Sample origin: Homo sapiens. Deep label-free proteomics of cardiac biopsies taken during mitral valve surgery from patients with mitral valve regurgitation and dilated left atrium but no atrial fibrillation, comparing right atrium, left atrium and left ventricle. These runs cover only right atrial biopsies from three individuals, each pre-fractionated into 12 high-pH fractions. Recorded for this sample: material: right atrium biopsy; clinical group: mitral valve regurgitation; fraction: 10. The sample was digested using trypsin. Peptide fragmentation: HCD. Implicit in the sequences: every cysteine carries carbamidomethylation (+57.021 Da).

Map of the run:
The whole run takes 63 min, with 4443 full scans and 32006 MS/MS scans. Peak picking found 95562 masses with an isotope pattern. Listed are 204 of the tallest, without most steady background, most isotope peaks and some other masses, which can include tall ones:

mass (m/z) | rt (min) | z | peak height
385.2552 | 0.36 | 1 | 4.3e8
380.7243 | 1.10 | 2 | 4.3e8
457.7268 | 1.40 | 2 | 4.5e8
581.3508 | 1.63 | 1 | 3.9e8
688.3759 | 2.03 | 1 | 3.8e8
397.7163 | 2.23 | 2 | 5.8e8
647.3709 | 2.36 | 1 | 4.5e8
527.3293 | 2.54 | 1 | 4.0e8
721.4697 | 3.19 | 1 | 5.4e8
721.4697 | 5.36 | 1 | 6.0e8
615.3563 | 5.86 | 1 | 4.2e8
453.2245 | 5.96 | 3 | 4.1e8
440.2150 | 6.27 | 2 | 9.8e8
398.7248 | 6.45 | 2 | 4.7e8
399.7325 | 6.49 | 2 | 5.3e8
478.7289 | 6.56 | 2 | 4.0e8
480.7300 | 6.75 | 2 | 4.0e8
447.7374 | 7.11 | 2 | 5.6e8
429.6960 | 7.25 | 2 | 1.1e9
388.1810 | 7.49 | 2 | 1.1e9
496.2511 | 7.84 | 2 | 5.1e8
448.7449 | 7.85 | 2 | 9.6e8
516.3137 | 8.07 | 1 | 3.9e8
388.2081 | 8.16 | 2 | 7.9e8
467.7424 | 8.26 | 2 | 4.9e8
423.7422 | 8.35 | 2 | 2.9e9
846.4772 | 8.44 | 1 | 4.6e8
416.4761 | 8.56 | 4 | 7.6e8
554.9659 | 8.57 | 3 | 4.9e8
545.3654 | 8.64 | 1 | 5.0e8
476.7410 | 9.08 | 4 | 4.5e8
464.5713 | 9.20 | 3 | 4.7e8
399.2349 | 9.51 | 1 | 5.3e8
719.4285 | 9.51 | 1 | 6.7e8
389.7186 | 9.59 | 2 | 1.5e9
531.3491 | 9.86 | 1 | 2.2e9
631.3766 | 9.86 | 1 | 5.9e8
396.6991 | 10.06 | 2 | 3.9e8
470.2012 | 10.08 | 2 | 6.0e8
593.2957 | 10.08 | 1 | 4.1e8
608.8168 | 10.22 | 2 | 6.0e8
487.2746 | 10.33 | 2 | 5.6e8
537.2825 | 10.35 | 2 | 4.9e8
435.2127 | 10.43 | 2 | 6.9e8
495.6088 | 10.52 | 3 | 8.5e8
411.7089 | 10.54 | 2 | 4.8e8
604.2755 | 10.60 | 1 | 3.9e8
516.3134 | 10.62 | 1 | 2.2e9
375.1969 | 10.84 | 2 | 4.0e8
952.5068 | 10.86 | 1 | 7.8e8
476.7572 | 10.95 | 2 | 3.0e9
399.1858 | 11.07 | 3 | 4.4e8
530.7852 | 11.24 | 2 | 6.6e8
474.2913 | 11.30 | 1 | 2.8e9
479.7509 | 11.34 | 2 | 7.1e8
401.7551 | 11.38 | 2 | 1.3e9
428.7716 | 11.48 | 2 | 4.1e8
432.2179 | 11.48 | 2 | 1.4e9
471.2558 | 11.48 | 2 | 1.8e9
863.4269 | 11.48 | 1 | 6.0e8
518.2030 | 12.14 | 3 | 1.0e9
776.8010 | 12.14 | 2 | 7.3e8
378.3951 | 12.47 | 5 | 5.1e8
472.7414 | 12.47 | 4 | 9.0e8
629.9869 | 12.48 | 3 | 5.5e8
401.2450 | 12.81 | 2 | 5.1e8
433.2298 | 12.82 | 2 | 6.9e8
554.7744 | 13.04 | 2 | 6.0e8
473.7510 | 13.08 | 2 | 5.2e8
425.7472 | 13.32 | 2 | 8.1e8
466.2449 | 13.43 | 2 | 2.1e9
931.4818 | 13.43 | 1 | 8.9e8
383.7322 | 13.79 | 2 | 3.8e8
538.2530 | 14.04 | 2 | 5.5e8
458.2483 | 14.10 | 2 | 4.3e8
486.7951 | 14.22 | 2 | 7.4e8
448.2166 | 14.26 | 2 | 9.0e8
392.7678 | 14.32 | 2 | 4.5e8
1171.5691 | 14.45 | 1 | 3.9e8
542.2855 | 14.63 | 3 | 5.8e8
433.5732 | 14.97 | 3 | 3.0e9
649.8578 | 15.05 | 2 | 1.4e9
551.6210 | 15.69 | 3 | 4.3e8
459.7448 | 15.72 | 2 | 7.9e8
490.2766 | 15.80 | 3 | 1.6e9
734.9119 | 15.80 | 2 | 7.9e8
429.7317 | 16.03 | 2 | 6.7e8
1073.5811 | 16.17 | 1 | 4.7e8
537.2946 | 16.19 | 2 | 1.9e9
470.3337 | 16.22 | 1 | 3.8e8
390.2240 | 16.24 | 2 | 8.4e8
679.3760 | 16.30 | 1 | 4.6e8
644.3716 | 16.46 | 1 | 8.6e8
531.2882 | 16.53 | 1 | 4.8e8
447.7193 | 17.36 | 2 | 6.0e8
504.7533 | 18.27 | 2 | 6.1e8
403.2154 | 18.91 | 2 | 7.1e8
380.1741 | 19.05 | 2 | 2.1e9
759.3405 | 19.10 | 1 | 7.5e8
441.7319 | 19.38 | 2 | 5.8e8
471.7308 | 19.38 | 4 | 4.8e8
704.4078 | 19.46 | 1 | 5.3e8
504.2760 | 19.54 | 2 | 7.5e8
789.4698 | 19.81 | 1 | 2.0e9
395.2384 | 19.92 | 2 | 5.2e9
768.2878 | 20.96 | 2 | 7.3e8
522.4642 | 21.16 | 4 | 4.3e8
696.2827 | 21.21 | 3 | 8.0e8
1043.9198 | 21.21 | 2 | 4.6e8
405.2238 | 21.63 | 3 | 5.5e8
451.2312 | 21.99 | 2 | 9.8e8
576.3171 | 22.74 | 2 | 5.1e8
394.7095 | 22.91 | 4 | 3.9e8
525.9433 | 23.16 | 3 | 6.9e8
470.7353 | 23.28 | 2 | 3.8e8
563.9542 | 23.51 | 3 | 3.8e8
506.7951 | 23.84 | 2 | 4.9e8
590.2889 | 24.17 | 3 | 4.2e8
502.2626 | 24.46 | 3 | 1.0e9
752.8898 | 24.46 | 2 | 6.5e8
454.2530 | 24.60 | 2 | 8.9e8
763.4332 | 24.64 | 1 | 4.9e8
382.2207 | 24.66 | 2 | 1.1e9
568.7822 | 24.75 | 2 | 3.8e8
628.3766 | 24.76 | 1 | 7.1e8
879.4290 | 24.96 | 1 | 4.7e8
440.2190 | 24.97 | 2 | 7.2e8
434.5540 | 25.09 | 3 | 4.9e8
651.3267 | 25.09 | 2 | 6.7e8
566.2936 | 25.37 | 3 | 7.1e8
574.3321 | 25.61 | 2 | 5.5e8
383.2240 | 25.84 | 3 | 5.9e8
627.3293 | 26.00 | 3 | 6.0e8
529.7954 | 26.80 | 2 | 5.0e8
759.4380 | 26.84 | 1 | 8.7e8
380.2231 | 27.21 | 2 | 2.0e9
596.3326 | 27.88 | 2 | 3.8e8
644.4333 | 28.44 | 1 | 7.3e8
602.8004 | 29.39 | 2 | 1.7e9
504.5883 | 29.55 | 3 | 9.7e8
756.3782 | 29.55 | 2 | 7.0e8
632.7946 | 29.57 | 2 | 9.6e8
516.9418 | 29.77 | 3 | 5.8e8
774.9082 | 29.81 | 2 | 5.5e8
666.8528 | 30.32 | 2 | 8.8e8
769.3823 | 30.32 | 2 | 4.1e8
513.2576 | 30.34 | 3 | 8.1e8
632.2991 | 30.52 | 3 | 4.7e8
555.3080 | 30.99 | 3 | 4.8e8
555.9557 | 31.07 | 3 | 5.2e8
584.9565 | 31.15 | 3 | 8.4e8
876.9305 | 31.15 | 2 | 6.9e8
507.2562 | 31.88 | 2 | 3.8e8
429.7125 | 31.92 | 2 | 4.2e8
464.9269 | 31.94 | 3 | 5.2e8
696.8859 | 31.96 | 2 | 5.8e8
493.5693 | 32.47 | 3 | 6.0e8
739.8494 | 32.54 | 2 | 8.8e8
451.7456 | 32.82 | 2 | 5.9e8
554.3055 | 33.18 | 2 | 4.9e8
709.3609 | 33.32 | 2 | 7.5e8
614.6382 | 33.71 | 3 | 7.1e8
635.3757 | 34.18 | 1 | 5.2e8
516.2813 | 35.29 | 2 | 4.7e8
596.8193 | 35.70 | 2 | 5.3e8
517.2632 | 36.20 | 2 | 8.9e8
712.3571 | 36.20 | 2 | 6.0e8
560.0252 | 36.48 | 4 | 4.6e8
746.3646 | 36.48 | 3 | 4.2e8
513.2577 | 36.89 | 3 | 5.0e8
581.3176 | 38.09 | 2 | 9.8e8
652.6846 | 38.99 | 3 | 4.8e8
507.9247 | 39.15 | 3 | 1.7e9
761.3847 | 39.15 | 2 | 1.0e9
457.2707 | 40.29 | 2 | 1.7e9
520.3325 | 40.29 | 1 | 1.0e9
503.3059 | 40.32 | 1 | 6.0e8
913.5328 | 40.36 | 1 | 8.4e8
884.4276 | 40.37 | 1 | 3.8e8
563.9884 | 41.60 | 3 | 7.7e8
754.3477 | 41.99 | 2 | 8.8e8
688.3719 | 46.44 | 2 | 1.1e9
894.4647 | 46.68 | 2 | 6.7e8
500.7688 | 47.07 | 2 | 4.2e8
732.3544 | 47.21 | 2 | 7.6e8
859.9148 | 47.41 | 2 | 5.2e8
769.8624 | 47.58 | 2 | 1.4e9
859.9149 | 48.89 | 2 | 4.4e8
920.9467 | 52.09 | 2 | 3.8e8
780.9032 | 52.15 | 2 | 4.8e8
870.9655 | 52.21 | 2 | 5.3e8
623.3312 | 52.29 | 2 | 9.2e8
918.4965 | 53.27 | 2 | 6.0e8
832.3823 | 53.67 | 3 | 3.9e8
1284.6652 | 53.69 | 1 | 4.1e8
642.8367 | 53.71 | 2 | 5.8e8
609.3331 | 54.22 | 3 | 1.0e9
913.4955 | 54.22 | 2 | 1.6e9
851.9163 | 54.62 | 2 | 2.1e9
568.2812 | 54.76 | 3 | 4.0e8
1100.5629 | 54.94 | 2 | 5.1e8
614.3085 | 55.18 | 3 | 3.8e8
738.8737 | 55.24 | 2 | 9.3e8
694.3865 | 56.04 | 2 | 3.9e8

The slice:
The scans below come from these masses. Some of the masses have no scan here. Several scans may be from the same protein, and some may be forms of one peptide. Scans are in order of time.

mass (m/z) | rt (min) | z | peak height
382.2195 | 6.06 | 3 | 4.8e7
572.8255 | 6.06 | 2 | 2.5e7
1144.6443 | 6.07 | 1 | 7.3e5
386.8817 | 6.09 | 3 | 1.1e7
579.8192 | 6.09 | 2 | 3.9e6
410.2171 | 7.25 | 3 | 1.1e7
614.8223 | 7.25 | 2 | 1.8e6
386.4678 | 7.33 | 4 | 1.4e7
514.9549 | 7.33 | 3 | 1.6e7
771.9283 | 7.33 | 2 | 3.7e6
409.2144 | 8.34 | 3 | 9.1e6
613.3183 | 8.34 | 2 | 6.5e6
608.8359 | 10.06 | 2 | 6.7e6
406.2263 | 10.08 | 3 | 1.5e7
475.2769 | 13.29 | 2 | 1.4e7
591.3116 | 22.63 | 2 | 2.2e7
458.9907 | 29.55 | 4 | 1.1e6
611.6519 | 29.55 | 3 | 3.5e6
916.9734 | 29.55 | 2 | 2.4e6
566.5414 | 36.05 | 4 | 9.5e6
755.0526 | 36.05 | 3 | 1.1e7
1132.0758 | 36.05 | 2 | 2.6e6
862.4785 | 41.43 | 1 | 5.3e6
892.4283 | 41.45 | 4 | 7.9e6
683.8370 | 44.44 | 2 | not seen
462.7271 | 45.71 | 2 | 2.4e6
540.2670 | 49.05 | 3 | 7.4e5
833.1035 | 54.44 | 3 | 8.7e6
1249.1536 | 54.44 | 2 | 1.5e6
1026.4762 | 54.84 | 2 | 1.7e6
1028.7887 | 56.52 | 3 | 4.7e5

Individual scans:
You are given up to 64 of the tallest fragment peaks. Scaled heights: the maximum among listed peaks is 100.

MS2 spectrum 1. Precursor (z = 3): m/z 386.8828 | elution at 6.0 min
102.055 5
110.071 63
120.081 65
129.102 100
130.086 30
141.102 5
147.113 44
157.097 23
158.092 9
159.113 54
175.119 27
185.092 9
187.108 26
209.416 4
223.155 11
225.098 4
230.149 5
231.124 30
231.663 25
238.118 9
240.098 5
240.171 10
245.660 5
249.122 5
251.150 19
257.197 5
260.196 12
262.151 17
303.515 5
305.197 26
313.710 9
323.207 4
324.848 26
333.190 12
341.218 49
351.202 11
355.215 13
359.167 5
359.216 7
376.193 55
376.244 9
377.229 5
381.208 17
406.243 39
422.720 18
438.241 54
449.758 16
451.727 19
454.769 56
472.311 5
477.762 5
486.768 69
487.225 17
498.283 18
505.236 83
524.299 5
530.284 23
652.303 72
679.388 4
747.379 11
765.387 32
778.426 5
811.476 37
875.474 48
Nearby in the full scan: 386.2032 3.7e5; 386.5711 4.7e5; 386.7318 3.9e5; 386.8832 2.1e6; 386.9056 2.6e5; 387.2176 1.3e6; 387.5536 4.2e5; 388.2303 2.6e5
ID: KKHLFENSR, 0.99
From: Outer mitochondrial transmembrane helix translocase (ATAD1, Q8NBU5)
Matched peaks: 102.06 [imm E], 110.07 [imm H], 120.08 [imm F], 129.10 [b2(2+)], 158.09 [y1-NH3], 175.12 [y1], 223.16 [int HL-CO], 240.17 [b2-NH3], 245.66 [b4-NH3(2+)], 251.15 [int HL], 257.20 [b2], 262.15 [y2], 359.17 [y3-NH3], 376.19 [y3], 376.24 [b3-H2O], 377.23 [b3-NH3], 381.21 [prec-NH3(3+)], 451.73 [y7(2+)], 487.23 [y4-H2O], 505.24 [y4], 652.30 [y5], 747.38 [y6-H2O], 765.39 [y6]

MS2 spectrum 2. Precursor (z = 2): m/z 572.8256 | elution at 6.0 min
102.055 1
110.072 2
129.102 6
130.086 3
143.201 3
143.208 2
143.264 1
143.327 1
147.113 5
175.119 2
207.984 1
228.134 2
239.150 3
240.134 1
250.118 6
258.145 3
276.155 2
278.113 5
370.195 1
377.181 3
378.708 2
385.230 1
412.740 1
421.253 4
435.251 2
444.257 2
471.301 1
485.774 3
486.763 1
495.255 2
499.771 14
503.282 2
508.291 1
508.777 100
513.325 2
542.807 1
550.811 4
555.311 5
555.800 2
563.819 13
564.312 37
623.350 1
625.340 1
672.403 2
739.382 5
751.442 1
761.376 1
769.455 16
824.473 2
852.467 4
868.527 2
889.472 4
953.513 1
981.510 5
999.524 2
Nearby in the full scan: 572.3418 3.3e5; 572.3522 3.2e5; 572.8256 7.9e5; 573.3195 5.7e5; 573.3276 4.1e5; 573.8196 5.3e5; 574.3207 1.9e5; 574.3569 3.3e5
ID: VRTRENLEK, 0.99
From: Caveolae-associated protein 1 (CAVIN1, Q6NZI2)
Matched peaks: 102.06 [imm E], 129.10 [y1-H2O], 130.09 [y1-NH3], 147.11 [y1], 239.15 [b2-NH3], 258.15 [y2-H2O], 276.16 [y2], 370.20 [b6-NH3(2+)], 378.71 [b6(2+)], 435.25 [b7(2+)], 499.77 [b8(2+)], 503.28 [y4], 513.33 [b4], 563.82 [prec-H2O(2+)], 564.31 [prec-NH3(2+)], 625.34 [b5-NH3], 739.38 [b6-NH3], 852.47 [b7-NH3], 889.47 [y7], 981.51 [b8-NH3]

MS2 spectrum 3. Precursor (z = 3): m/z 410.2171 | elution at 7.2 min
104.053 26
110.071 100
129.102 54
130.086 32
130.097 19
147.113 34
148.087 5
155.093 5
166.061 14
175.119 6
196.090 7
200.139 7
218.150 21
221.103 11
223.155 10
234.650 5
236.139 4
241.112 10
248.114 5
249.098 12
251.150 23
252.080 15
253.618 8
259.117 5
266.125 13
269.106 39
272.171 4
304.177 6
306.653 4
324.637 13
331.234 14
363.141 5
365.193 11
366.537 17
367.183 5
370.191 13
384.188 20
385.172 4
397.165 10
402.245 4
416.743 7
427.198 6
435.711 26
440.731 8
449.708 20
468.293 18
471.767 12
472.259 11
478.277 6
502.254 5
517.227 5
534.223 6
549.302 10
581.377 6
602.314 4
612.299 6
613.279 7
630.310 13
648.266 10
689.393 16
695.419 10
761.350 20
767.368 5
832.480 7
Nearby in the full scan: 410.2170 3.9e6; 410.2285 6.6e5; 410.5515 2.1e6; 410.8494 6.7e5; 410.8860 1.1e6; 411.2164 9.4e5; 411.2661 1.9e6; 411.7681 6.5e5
ID: MHQHNIHLAK, 0.99
From: Nicotinamide/nicotinic acid mononucleotide adenylyltransferase 3 (NMNAT3, Q96T66)
Matched peaks: 104.05 [imm M], 110.07 [imm H], 129.10 [y1-H2O], 130.09 [y1-NH3], 147.11 [y1], 200.14 [y2-H2O], 218.15 [y2], 223.16 [int IH-CO], 234.65 [y4(2+)], 241.11 [a2], 251.15 [int IH], 266.13 [int HQ], 269.11 [b2], 324.64 [b5(2+)], 331.23 [y3], 365.19 [int HNI], 366.54 [y9(3+)], 397.17 [b3], 416.74 [y7(2+)], 449.71 [b7(2+)], 468.29 [y4], 472.26 [y8-NH3(2+)], 478.28 [int NIHL], 502.25 [int HNIH], 517.23 [int HQHN], 534.22 [b4], 549.30 [y9(2+)], 581.38 [y5], 648.27 [b5], 695.42 [y6], 761.35 [b6], 832.48 [y7]

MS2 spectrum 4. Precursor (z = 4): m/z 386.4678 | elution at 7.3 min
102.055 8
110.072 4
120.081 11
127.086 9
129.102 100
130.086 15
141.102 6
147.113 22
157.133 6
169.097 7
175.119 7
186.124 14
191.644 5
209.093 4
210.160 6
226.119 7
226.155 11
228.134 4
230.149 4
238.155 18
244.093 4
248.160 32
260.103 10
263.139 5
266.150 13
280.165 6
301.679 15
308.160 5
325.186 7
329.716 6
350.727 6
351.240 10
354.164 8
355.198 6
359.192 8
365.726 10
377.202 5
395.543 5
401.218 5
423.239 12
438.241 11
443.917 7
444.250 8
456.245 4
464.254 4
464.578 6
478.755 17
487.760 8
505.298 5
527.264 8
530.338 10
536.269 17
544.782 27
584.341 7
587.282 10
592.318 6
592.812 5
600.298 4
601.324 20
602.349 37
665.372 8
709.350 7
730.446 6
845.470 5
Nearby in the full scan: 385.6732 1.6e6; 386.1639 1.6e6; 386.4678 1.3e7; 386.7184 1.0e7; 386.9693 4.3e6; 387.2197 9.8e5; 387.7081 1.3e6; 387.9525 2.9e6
ID: NVKLNEDKPKETK, 0.99
From: Peptidyl-prolyl cis-trans isomerase FKBP3 (FKBP3, Q00688)
Matched peaks: 102.06 [imm E], 129.10 [y1-H2O], 130.09 [y1-NH3], 147.11 [y1], 186.12 [a2], 226.16 [int KP], 228.13 [int LN], 230.15 [y2-H2O], 244.09 [int NE], 248.16 [y2], 301.68 [y5(2+)], 325.19 [b3-NH3], 355.20 [int PKE], 359.19 [y3-H2O], 365.73 [y6(2+)], 377.20 [y3], 401.22 [y10(3+)], 423.24 [y7(2+)], 443.92 [y11(3+)], 444.25 [y11(3+) M+1], 456.25 [int PKET], 478.76 [y8-H2O(2+)], 487.76 [y8(2+)], 505.30 [y4], 536.27 [y9-NH3(2+)], 544.78 [y9(2+)], 584.34 [y5-H2O], 592.32 [y10-H2O(2+)], 592.81 [y10-NH3(2+)], 601.32 [y10(2+)], 602.35 [y5], 665.37 [y11(2+)], 730.45 [y6], 845.47 [y7]

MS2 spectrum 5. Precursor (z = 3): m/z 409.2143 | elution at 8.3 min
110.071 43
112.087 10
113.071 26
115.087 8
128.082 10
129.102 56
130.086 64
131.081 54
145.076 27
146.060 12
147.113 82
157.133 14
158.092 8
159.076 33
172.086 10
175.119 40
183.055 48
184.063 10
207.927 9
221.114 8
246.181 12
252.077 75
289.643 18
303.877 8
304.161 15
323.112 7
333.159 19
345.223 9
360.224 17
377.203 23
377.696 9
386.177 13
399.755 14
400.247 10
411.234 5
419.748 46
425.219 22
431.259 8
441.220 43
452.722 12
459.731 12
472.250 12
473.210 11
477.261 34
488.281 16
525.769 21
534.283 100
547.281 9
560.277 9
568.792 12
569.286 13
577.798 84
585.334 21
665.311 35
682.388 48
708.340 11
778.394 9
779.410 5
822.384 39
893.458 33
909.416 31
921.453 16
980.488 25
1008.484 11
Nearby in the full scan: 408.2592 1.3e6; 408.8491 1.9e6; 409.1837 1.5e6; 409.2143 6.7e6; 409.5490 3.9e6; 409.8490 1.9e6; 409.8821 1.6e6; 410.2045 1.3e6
ID: ASNDRPPGAGGVK, 0.99
From: Adenylosuccinate synthetase isozyme 1 (ADSS1, Q8N142)
Matched peaks: 112.09 [imm R-NH3], 129.10 [y1-H2O], 130.09 [y1-NH3], 131.08 [a2], 147.11 [y1], 159.08 [b2], 246.18 [y2], 360.22 [y4], 386.18 [int NDR], 411.23 [y9-NH3(2+)], 419.75 [y9(2+)], 431.26 [y5], 473.21 [int SNDR], 477.26 [y10(2+)], 488.28 [y6], 525.77 [y11-NH3(2+)], 534.28 [y11(2+)], 568.79 [y12-H2O(2+)], 569.29 [y12-NH3(2+)], 577.80 [y12(2+)], 585.33 [y7], 682.39 [y8]

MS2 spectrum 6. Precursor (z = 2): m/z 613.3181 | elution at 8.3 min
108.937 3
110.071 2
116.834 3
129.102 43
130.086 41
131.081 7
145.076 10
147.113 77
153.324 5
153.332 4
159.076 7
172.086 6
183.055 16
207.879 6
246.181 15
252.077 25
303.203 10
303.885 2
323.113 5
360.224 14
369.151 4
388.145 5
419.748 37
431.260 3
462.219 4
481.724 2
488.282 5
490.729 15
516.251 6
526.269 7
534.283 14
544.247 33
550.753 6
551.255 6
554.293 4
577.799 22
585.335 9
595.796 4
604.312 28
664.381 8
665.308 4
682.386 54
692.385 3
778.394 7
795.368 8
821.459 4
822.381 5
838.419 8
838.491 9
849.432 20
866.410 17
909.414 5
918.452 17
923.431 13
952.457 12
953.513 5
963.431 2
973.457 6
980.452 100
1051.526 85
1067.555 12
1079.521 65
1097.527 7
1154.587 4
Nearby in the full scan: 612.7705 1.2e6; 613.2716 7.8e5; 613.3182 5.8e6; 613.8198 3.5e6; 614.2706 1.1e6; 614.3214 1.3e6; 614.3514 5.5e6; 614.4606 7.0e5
The same neutral mass as scan 5, at another charge and at about the same time. Shared peaks include that scan's y4, y5, y6, y7, y8, y9(2+), y11(2+) and y12(2+).
ID: ASNDRPPGAGGVK, 0.99
From: Adenylosuccinate synthetase isozyme 1 (ADSS1, Q8N142)
Matched peaks: 129.10 [y1-H2O], 130.09 [y1-NH3], 131.08 [a2], 147.11 [y1], 159.08 [b2], 246.18 [y2], 303.20 [y3], 360.22 [y4], 388.15 [b4], 419.75 [y9(2+)], 431.26 [y5], 462.22 [b10(2+)], 481.72 [b11-H2O(2+)], 488.28 [y6], 490.73 [b11(2+)], 516.25 [a5], 534.28 [y11(2+)], 544.25 [b5], 577.80 [y12(2+)], 585.34 [y7], 604.31 [prec-H2O(2+)], 682.39 [y8], 795.37 [b8], 821.46 [y9-NH3], 838.42 [a9], 838.49 [y9], 866.41 [b9], 923.43 [b10], 952.46 [a11], 953.51 [y10], 963.43 [b11-NH3], 980.45 [b11], 1051.53 [a12], 1067.56 [y11], 1079.52 [b12], 1154.59 [y12]

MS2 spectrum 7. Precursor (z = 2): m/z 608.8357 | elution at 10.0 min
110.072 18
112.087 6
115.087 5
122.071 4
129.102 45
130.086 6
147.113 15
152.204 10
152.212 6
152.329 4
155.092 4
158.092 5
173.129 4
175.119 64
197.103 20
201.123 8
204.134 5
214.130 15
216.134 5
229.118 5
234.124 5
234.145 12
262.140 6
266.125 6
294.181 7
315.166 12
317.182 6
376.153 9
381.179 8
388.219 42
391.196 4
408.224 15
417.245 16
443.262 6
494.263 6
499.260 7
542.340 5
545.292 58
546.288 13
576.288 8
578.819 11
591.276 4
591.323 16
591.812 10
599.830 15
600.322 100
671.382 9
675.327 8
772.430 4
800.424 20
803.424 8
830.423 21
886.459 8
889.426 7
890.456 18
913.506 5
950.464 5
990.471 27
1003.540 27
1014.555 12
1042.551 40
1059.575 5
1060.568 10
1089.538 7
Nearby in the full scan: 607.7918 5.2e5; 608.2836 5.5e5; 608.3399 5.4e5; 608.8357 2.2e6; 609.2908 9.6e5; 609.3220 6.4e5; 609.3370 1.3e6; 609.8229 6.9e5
ID: GRLSKEEIER, 0.99
From: Heat shock 70 kDa protein 1A (HSPA1A, P0DMV8) (or a close relative)
Matched peaks: 112.09 [imm R-NH3], 158.09 [y1-NH3], 173.13 [int LS-CO], 175.12 [y1], 197.10 [b2-NH3], 201.12 [int LS], 214.13 [b2], 216.13 [int SK], 417.25 [y3], 542.34 [b5], 546.29 [y4], 599.83 [prec-H2O(2+)], 600.32 [prec-NH3(2+)], 671.38 [b6], 675.33 [y5], 772.43 [a7], 800.42 [b7], 803.42 [y6], 890.46 [y7], 913.51 [b8], 1003.54 [y8], 1014.56 [a9], 1042.55 [b9]
Looks chimeric with: KVTGEVTDPSGK (2+), giving 147.11 [y1], 204.13 [y2], 388.22 [y4], 830.42 [b8], 889.43 [y9], 990.47 [y10], 1089.54 [y11]

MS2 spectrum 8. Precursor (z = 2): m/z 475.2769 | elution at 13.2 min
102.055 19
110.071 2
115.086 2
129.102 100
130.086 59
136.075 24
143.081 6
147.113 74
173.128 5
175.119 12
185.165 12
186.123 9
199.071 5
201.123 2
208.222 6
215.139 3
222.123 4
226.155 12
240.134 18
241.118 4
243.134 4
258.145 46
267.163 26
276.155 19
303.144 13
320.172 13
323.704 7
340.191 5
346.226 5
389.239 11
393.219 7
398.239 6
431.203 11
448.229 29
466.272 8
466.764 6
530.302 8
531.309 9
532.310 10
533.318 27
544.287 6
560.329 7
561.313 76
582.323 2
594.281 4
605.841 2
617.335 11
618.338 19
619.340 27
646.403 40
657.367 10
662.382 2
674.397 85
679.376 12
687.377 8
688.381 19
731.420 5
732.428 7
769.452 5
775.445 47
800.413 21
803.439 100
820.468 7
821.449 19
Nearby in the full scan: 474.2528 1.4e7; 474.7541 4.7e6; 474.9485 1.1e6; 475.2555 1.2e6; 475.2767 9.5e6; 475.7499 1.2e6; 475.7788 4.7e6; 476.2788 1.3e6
ID: YRQILEK, 0.65
Matched peaks: 102.06 [imm E], 129.10 [y1-H2O], 130.09 [y1-NH3], 136.08 [imm Y], 147.11 [y1], 215.14 [int LE-CO], 243.13 [int LE], 258.15 [y2-H2O], 276.16 [y2], 303.14 [b2-NH3], 320.17 [b2], 389.24 [y3], 393.22 [b6-H2O(2+)], 431.20 [b3-NH3], 448.23 [b3], 466.27 [prec-H2O(2+)], 466.76 [prec-NH3(2+)], 533.32 [a4], 544.29 [b4-NH3], 561.31 [b4], 646.40 [a5], 657.37 [b5-NH3], 674.40 [b5], 769.45 [y6-NH3], 775.45 [a6], 803.44 [b6]

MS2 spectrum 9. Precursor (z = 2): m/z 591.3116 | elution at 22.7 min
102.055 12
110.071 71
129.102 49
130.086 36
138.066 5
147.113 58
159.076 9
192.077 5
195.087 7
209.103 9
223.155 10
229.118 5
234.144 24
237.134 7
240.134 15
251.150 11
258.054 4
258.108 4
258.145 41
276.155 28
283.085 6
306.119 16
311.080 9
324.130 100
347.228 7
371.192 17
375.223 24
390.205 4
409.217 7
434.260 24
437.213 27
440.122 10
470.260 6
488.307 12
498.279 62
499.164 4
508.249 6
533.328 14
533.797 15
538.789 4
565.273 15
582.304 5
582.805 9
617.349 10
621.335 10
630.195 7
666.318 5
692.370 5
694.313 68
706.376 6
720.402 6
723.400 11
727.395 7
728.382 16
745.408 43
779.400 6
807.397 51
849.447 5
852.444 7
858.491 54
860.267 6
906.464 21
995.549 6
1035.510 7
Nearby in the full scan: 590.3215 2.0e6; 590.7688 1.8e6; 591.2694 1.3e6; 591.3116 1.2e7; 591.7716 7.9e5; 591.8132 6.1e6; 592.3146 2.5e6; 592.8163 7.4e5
ID: DAHIQEIVEK, 0.99
From: Nicotinamide/nicotinic acid mononucleotide adenylyltransferase 3 (NMNAT3, Q96T66)
Matched peaks: 102.06 [imm E], 110.07 [imm H], 129.10 [y1-H2O], 130.09 [y1-NH3], 147.11 [y1], 159.08 [a2], 209.10 [int AH], 223.16 [int HI-CO], 229.12 [int VE], 251.15 [int HI], 258.11 [int QE], 258.15 [y2-H2O], 276.16 [y2], 306.12 [b3-H2O], 324.13 [b3], 371.19 [int IQE], 375.22 [y3], 409.22 [a4], 437.21 [b4], 470.26 [int QEIV], 488.31 [y4], 498.28 [y8(2+)], 508.25 [int HIQE], 533.80 [y9(2+)], 565.27 [b5], 582.30 [prec-H2O(2+)], 617.35 [y5], 666.32 [a6], 694.31 [b6], 727.40 [y6-H2O], 728.38 [y6-NH3], 745.41 [y6], 779.40 [a7], 807.40 [b7], 858.49 [y7], 906.46 [b8], 995.55 [y8], 1035.51 [b9]

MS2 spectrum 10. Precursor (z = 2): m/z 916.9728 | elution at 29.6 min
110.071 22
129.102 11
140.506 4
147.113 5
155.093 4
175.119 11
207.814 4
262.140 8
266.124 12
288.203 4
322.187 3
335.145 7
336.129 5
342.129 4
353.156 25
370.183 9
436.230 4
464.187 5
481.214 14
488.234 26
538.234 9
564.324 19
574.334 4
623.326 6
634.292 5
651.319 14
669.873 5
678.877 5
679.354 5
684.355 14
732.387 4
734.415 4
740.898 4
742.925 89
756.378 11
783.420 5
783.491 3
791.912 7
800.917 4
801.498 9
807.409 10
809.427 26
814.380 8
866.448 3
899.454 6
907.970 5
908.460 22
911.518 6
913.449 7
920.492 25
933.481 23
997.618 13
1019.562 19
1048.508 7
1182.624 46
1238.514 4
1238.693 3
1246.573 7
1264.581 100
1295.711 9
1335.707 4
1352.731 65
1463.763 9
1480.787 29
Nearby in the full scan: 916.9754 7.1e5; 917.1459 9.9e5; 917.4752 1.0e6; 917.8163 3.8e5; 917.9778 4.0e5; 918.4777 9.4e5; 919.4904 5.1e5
ID: TNHQGIYVLQDNKFR, 0.99
From: Trafficking protein particle complex subunit 6B (TRAPPC6B, Q86SZ2)
Matched peaks: 110.07 [imm H], 175.12 [y1], 266.12 [int HQ], 322.19 [y2], 335.15 [b3-H2O], 336.13 [b3-NH3], 353.16 [b3], 436.23 [int HQGI], 464.19 [b4-NH3], 481.21 [b4], 538.23 [b5], 564.32 [y4], 623.33 [a6], 634.29 [b6-NH3], 651.32 [b6], 679.35 [y5], 732.39 [y12-NH3(2+)], 740.90 [y12(2+)], 756.38 [b13(2+)], 800.92 [y13-NH3(2+)], 807.41 [y6], 809.43 [y13(2+)], 814.38 [b7], 866.45 [y14(2+)], 907.97 [prec-H2O(2+)], 908.46 [prec-NH3(2+)], 913.45 [b8], 920.49 [y7], 1019.56 [y8], 1182.62 [y9], 1295.71 [y10], 1335.71 [y11-NH3], 1352.73 [y11], 1463.76 [y12-NH3], 1480.79 [y12]

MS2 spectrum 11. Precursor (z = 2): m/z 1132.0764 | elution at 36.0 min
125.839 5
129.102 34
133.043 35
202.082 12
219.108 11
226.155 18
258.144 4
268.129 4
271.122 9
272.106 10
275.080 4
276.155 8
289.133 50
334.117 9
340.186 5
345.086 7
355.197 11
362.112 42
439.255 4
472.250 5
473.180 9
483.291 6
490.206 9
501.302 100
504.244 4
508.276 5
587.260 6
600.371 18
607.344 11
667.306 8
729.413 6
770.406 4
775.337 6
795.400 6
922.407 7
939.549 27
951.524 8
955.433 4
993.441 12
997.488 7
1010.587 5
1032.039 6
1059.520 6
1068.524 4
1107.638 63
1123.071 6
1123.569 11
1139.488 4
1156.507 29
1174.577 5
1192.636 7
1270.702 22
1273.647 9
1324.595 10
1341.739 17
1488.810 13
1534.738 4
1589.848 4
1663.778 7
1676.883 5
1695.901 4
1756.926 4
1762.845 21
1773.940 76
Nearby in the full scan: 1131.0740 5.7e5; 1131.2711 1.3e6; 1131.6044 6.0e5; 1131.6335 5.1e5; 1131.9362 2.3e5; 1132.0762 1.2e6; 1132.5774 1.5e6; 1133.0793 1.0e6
ID: SNCKPSTFAYPAPLEVPKEK, 0.99
From: 26S proteasome non-ATPase regulatory subunit 1 (PSMD1, Q99460)
Matched peaks: 129.10 [y1-H2O], 133.04 [imm C(cam)], 202.08 [b2], 226.16 [int KP], 258.14 [y2-H2O], 275.08 [int NC], 276.16 [y2], 289.13 [int CK], 334.12 [a3], 340.19 [int PLE], 345.09 [b3-NH3], 355.20 [int PKE], 362.11 [b3], 439.26 [int PLEV], 473.18 [b4-NH3], 483.29 [y4-H2O], 490.21 [b4], 501.30 [y4], 504.24 [int PSTFA], 508.28 [int PAPLE], 587.26 [b5], 600.37 [y5], 607.34 [int PAPLEV], 667.31 [int PSTFAY], 729.41 [y6], 775.34 [b7], 922.41 [b8], 939.55 [y8], 951.52 [y17(2+)], 993.44 [b9], 1010.59 [y9], 1107.64 [y10], 1123.07 [prec-H2O(2+)], 1123.57 [prec-NH3(2+)], 1139.49 [b10-NH3], 1156.51 [b10], 1270.70 [y11], 1324.60 [b12], 1341.74 [y12], 1488.81 [y13], 1534.74 [b14], 1589.85 [y14], 1663.78 [b15], 1676.88 [y15], 1756.93 [y16-NH3], 1762.85 [b16], 1773.94 [y16]

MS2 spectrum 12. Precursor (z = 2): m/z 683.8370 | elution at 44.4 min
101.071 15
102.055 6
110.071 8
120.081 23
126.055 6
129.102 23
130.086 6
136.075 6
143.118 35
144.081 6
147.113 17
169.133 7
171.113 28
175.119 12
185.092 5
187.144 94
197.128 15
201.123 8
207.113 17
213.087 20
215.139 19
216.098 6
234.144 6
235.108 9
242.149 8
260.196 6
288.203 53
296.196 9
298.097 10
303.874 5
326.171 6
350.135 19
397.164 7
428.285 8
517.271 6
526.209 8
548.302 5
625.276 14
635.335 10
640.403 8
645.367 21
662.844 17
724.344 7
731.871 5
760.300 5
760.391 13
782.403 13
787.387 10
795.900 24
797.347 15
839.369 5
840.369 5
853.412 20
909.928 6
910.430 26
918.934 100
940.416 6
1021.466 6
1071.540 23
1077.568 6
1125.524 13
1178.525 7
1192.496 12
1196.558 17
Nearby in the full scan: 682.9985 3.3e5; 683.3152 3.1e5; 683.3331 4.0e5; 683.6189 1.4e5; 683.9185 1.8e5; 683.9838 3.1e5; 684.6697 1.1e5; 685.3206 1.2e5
ID: AVASQLDCN[Deamidated]FLK, 0.95
From: 26S proteasome regulatory subunit 10B (PSMC6, P62333)
Matched peaks: 101.07 [imm Q], 120.08 [imm F], 129.10 [y1-H2O], 130.09 [y1-NH3], 143.12 [a2], 147.11 [y1], 171.11 [b2], 242.15 [b3], 260.20 [y2], 797.35 [y6], 910.43 [y7], 1021.47 [y8-NH3], 1125.52 [y9], 1196.56 [y10]

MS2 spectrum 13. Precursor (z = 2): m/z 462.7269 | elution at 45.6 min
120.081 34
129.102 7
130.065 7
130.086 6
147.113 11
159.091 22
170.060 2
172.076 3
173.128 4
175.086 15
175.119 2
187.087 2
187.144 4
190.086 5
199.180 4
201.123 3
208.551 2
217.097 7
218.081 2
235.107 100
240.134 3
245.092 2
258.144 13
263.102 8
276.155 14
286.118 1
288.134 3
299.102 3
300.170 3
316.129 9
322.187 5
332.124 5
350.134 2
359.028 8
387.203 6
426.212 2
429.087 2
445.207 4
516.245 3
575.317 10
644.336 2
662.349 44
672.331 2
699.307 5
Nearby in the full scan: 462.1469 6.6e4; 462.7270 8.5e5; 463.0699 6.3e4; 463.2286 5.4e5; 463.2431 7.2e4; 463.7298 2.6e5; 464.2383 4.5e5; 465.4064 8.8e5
ID: DFSLWEK, 0.95
From: Apolipoprotein B-100 (APOB, P04114)
Matched peaks: 120.08 [imm F], 129.10 [y1-H2O], 130.09 [y1-NH3], 147.11 [y1], 159.09 [imm W], 173.13 [int SL-CO], 201.12 [int SL], 235.11 [a2], 245.09 [b2-H2O], 258.14 [y2-H2O], 263.10 [b2], 276.16 [y2], 288.13 [int WE-CO], 300.17 [int LW], 316.13 [int WE], 332.12 [b3-H2O], 350.13 [b3], 387.20 [int SLW], 445.21 [b4-H2O], 516.25 [int SLWE], 575.32 [y4], 644.34 [y5-H2O], 662.35 [y5]

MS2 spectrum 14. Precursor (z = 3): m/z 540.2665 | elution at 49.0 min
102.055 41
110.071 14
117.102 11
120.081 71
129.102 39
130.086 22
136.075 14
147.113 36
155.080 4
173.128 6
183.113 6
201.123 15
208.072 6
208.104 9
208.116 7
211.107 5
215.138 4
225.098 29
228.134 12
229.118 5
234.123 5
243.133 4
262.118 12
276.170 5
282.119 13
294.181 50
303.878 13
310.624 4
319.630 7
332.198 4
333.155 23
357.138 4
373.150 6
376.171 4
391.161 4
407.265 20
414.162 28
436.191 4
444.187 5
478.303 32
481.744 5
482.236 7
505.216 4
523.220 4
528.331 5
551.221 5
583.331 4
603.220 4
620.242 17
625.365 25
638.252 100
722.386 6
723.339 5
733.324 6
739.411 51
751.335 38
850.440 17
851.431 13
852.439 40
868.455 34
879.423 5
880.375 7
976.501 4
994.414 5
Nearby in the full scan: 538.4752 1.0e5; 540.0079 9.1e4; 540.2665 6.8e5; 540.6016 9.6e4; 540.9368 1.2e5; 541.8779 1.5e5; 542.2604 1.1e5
ID: SHGPGSDLENFALFK, 0.99
From: Microtubule-associated serine/threonine-protein kinase 4 (MAST4, O15021)
Matched peaks: 102.06 [imm E], 110.07 [imm H], 120.08 [imm F], 129.10 [y1-H2O], 130.09 [y1-NH3], 147.11 [y1], 155.08 [int GP], 201.12 [int DL-CO], 215.14 [int LE-CO], 225.10 [b2], 229.12 [int DL], 243.13 [int LE], 262.12 [b6(2+)], 276.17 [y2-H2O], 282.12 [b3], 294.18 [y2], 310.62 [b7-H2O(2+)], 319.63 [b7(2+)], 332.20 [int FAL], 333.16 [int NFA], 357.14 [int PGSD], 373.15 [int ENF-H2O], 376.17 [b8(2+)], 391.16 [int ENF], 407.27 [y3], 436.19 [b5], 478.30 [y4], 505.22 [b6-H2O], 523.22 [b6], 620.24 [b7-H2O], 625.37 [y5], 638.25 [b7], 722.39 [y6-NH3], 723.34 [a8], 733.32 [b8-H2O], 739.41 [y6], 751.34 [b8], 850.44 [y7-H2O], 851.43 [y7-NH3], 868.46 [y7], 880.38 [b9], 994.41 [b10]

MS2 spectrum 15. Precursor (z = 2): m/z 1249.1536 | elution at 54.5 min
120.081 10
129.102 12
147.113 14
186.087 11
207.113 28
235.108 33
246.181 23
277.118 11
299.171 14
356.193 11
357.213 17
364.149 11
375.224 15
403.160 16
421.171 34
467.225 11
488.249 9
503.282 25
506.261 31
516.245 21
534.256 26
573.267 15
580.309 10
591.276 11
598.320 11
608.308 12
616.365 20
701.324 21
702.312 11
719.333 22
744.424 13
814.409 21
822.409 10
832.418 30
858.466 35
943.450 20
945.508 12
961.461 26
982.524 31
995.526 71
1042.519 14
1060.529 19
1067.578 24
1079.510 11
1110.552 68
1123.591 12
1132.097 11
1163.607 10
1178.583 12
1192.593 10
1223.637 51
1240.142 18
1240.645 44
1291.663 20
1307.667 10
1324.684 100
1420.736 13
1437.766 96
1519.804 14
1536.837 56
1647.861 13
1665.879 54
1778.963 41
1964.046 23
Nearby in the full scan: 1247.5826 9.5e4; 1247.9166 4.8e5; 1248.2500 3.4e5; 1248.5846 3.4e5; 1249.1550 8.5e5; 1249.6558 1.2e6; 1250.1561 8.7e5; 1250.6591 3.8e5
ID: SFEGLGQLEVLTLDHNQLQEVK, 0.99
From: Insulin-like growth factor-binding protein complex acid labile subunit (IGFALS, P35858)
Matched peaks: 120.08 [imm F], 129.10 [y1-H2O], 147.11 [y1], 186.09 [int GQ], 207.11 [a2], 235.11 [b2], 246.18 [y2], 277.12 [int FE], 299.17 [int LGQ], 356.19 [int NQL], 357.21 [y3-H2O], 364.15 [b3], 375.22 [y3], 403.16 [b4-H2O], 421.17 [b4], 467.23 [int TLDH], 503.28 [y4], 506.26 [a5], 516.25 [b5-H2O], 534.26 [b5], 573.27 [b6-H2O], 591.28 [b6], 616.37 [y5], 701.32 [b7-H2O], 702.31 [b7-NH3], 719.33 [b7], 744.42 [y6], 814.41 [b8-H2O], 832.42 [b8], 858.47 [y7], 943.45 [b9-H2O], 945.51 [y16-NH3(2+)], 961.46 [b9], 982.52 [y17(2+)], 995.53 [y8], 1042.52 [b10-H2O], 1060.53 [b10], 1067.58 [y19(2+)], 1110.55 [y9], 1123.59 [y20-NH3(2+)], 1132.10 [y20(2+)], 1223.64 [y10], 1240.14 [prec-H2O(2+)], 1240.65 [prec-NH3(2+)], 1307.67 [y11-NH3], 1324.68 [y11], 1420.74 [y12-NH3], 1437.77 [y12], 1519.80 [y13-NH3], 1536.84 [y13], 1647.86 [y14-H2O], 1665.88 [y14], 1778.96 [y15], 1964.05 [y17]

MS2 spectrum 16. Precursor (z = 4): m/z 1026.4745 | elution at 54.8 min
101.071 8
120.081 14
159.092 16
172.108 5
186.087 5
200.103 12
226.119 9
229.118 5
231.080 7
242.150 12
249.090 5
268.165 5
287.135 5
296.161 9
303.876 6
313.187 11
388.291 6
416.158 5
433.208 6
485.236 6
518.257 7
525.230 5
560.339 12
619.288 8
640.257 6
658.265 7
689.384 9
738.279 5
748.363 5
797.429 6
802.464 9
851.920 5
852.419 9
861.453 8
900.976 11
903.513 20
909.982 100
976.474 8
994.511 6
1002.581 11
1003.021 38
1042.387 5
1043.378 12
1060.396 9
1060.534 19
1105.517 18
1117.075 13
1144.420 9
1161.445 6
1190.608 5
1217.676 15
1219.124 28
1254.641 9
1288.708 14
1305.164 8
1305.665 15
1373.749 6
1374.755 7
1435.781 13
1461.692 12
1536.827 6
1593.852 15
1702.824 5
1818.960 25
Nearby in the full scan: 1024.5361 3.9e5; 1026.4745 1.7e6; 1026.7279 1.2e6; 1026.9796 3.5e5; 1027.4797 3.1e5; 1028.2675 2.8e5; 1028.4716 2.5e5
ID: QAIDDDCNQTGQM[Oxidation]TAGFLDWPQGTFASQVTLEGDKLK at M+1, 0.95
From: Electron transfer flavoprotein subunit beta (ETFB, P38117)
Matched peaks: 101.07 [a1], 120.08 [imm F], 159.09 [imm W], 172.11 [a2], 186.09 [int GQ], 200.10 [b2], 226.12 [int PQ], 229.12 [int ID], 231.08 [int M[Oxidation]T-H2O], 249.09 [int M[Oxidation]T], 287.14 [int QTG], 296.16 [b3-NH3], 313.19 [b3], 388.29 [y3], 433.21 [int GFLD], 525.23 [b5-H2O], 560.34 [y5], 640.26 [b6-H2O], 658.27 [b6], 689.38 [y6], 797.43 [y15(2+)], 802.46 [y7], 861.45 [y16(2+)], 900.98 [y17-H2O(2+)], 903.51 [y8], 909.98 [y17(2+)], 994.51 [y18-NH3(2+)], 1002.58 [y9], 1003.02 [y18(2+)], 1042.39 [b9-H2O], 1043.38 [b9-NH3], 1060.40 [b9], 1060.53 [y19(2+)], 1117.08 [y20(2+)], 1144.42 [b10-NH3], 1161.45 [b10], 1190.61 [y21(2+)], 1217.68 [y11], 1219.12 [y22(2+)], 1254.64 [y23(2+)], 1288.71 [y12], 1305.16 [y24(2+)], 1305.67 [y24(2+) M+1], 1435.78 [y13], 1536.83 [y14], 1593.85 [y15], 1818.96 [y17]

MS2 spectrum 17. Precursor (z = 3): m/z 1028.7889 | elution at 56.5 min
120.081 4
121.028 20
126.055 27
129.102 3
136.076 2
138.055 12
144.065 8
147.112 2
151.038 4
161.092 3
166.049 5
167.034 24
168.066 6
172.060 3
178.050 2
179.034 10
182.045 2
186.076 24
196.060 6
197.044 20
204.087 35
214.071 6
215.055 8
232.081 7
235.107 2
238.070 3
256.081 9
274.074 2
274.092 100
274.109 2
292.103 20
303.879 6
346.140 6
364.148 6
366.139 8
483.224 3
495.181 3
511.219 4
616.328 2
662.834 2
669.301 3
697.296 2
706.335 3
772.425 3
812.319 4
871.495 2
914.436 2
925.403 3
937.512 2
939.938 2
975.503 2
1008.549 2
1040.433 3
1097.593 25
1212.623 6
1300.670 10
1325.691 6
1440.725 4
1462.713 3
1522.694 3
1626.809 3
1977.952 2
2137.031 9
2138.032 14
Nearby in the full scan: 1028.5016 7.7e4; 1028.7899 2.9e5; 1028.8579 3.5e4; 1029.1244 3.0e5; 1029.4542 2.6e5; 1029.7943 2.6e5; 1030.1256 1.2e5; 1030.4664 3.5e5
ID: FSEFWDLDPEVRPTSAVAA plus O-linked sugar of composition HexNAc1Hex1NeuAc2 (+947.323 Da), site not determined, 0.90
From: Apolipoprotein C-III (APOC3, P02656)
Matched peaks: 120.08 [imm F], 138.06 [oxonium HexNAc fragment], 144.07 [oxonium HexNAc fragment], 161.09 [y2], 168.07 [oxonium HexNAc-2H2O], 186.08 [oxonium HexNAc-H2O], 204.09 [oxonium HexNAc], 235.11 [b2], 274.09 [oxonium NeuAc-H2O], 292.10 [oxonium NeuAc], 346.14 [b3-H2O], 364.15 [b3], 366.14 [oxonium HexHexNAc], 483.22 [a4], 511.22 [b4], 616.33 [y7], 669.30 [a5], 697.30 [b5], 772.43 [y8], 812.32 [b6], 871.50 [y9], 925.40 [b7], 1040.43 [b8], 1097.59 [y11], 1212.62 [y12], 1325.69 [y13], 1440.73 [y14], 1626.81 [y15], 2137.03 [Y0], 2138.03 [Y0 M+1]

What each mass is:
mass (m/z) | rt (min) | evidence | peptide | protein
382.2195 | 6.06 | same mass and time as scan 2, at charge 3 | VRTRENLEK | CAVIN1
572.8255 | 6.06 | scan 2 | VRTRENLEK | CAVIN1
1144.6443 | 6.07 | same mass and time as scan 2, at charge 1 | VRTRENLEK | CAVIN1
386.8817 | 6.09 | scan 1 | KKHLFENSR | ATAD1
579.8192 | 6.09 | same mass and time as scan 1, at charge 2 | KKHLFENSR | ATAD1
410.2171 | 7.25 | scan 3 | MHQHNIHLAK | NMNAT3
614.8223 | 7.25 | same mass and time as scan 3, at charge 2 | MHQHNIHLAK | NMNAT3
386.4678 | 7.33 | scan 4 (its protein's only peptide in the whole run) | NVKLNEDKPKETK | FKBP3 (rests on one peptide)
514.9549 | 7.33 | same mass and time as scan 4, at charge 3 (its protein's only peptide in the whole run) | NVKLNEDKPKETK | FKBP3 (rests on one peptide)
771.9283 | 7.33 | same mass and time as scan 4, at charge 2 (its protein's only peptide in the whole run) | NVKLNEDKPKETK | FKBP3 (rests on one peptide)
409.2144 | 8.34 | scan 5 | ASNDRPPGAGGVK | ADSS1
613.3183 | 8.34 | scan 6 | ASNDRPPGAGGVK | ADSS1
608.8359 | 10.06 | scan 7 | GRLSKEEIER | HSPA1A (or a close relative)
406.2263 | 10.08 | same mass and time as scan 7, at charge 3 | GRLSKEEIER | HSPA1A (or a close relative)
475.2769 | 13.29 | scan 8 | YRQILEK (uncertain) | -
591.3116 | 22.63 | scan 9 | DAHIQEIVEK | NMNAT3
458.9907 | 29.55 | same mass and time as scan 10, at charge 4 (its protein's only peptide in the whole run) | TNHQGIYVLQDNKFR | TRAPPC6B (rests on one peptide)
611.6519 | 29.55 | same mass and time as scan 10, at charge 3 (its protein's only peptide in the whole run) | TNHQGIYVLQDNKFR | TRAPPC6B (rests on one peptide)
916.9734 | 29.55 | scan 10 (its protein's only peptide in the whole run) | TNHQGIYVLQDNKFR | TRAPPC6B (rests on one peptide)
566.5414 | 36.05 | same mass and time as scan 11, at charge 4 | SNCKPSTFAYPAPLEVPKEK | PSMD1
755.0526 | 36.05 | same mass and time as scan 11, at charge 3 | SNCKPSTFAYPAPLEVPKEK | PSMD1
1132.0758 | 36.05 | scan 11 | SNCKPSTFAYPAPLEVPKEK | PSMD1
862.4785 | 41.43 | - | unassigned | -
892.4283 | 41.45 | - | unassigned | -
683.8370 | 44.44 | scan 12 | AVASQLDCN[Deamidated]FLK | PSMC6
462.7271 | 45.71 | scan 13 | DFSLWEK | APOB
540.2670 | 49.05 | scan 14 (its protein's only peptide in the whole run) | SHGPGSDLENFALFK | MAST4 (rests on one peptide)
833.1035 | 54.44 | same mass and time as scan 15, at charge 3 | SFEGLGQLEVLTLDHNQLQEVK | IGFALS
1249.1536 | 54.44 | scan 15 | SFEGLGQLEVLTLDHNQLQEVK | IGFALS
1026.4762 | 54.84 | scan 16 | QAIDDDCNQTGQM[Oxidation]TAGFLDWPQGTFASQVTLEGDKLK at M+1 | ETFB
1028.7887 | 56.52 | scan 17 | FSEFWDLDPEVRPTSAVAA with O-linked sugar of composition HexNAc1Hex1NeuAc2 (+947.323 Da) (unlocalised) | APOC3

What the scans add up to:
- Scans 3 and 9: 2 peptides of Nicotinamide/nicotinic acid mononucleotide adenylyltransferase 3 (NMNAT3, Q96T66). These scans cover residues 150-159 and 184-193 of its 252 residues.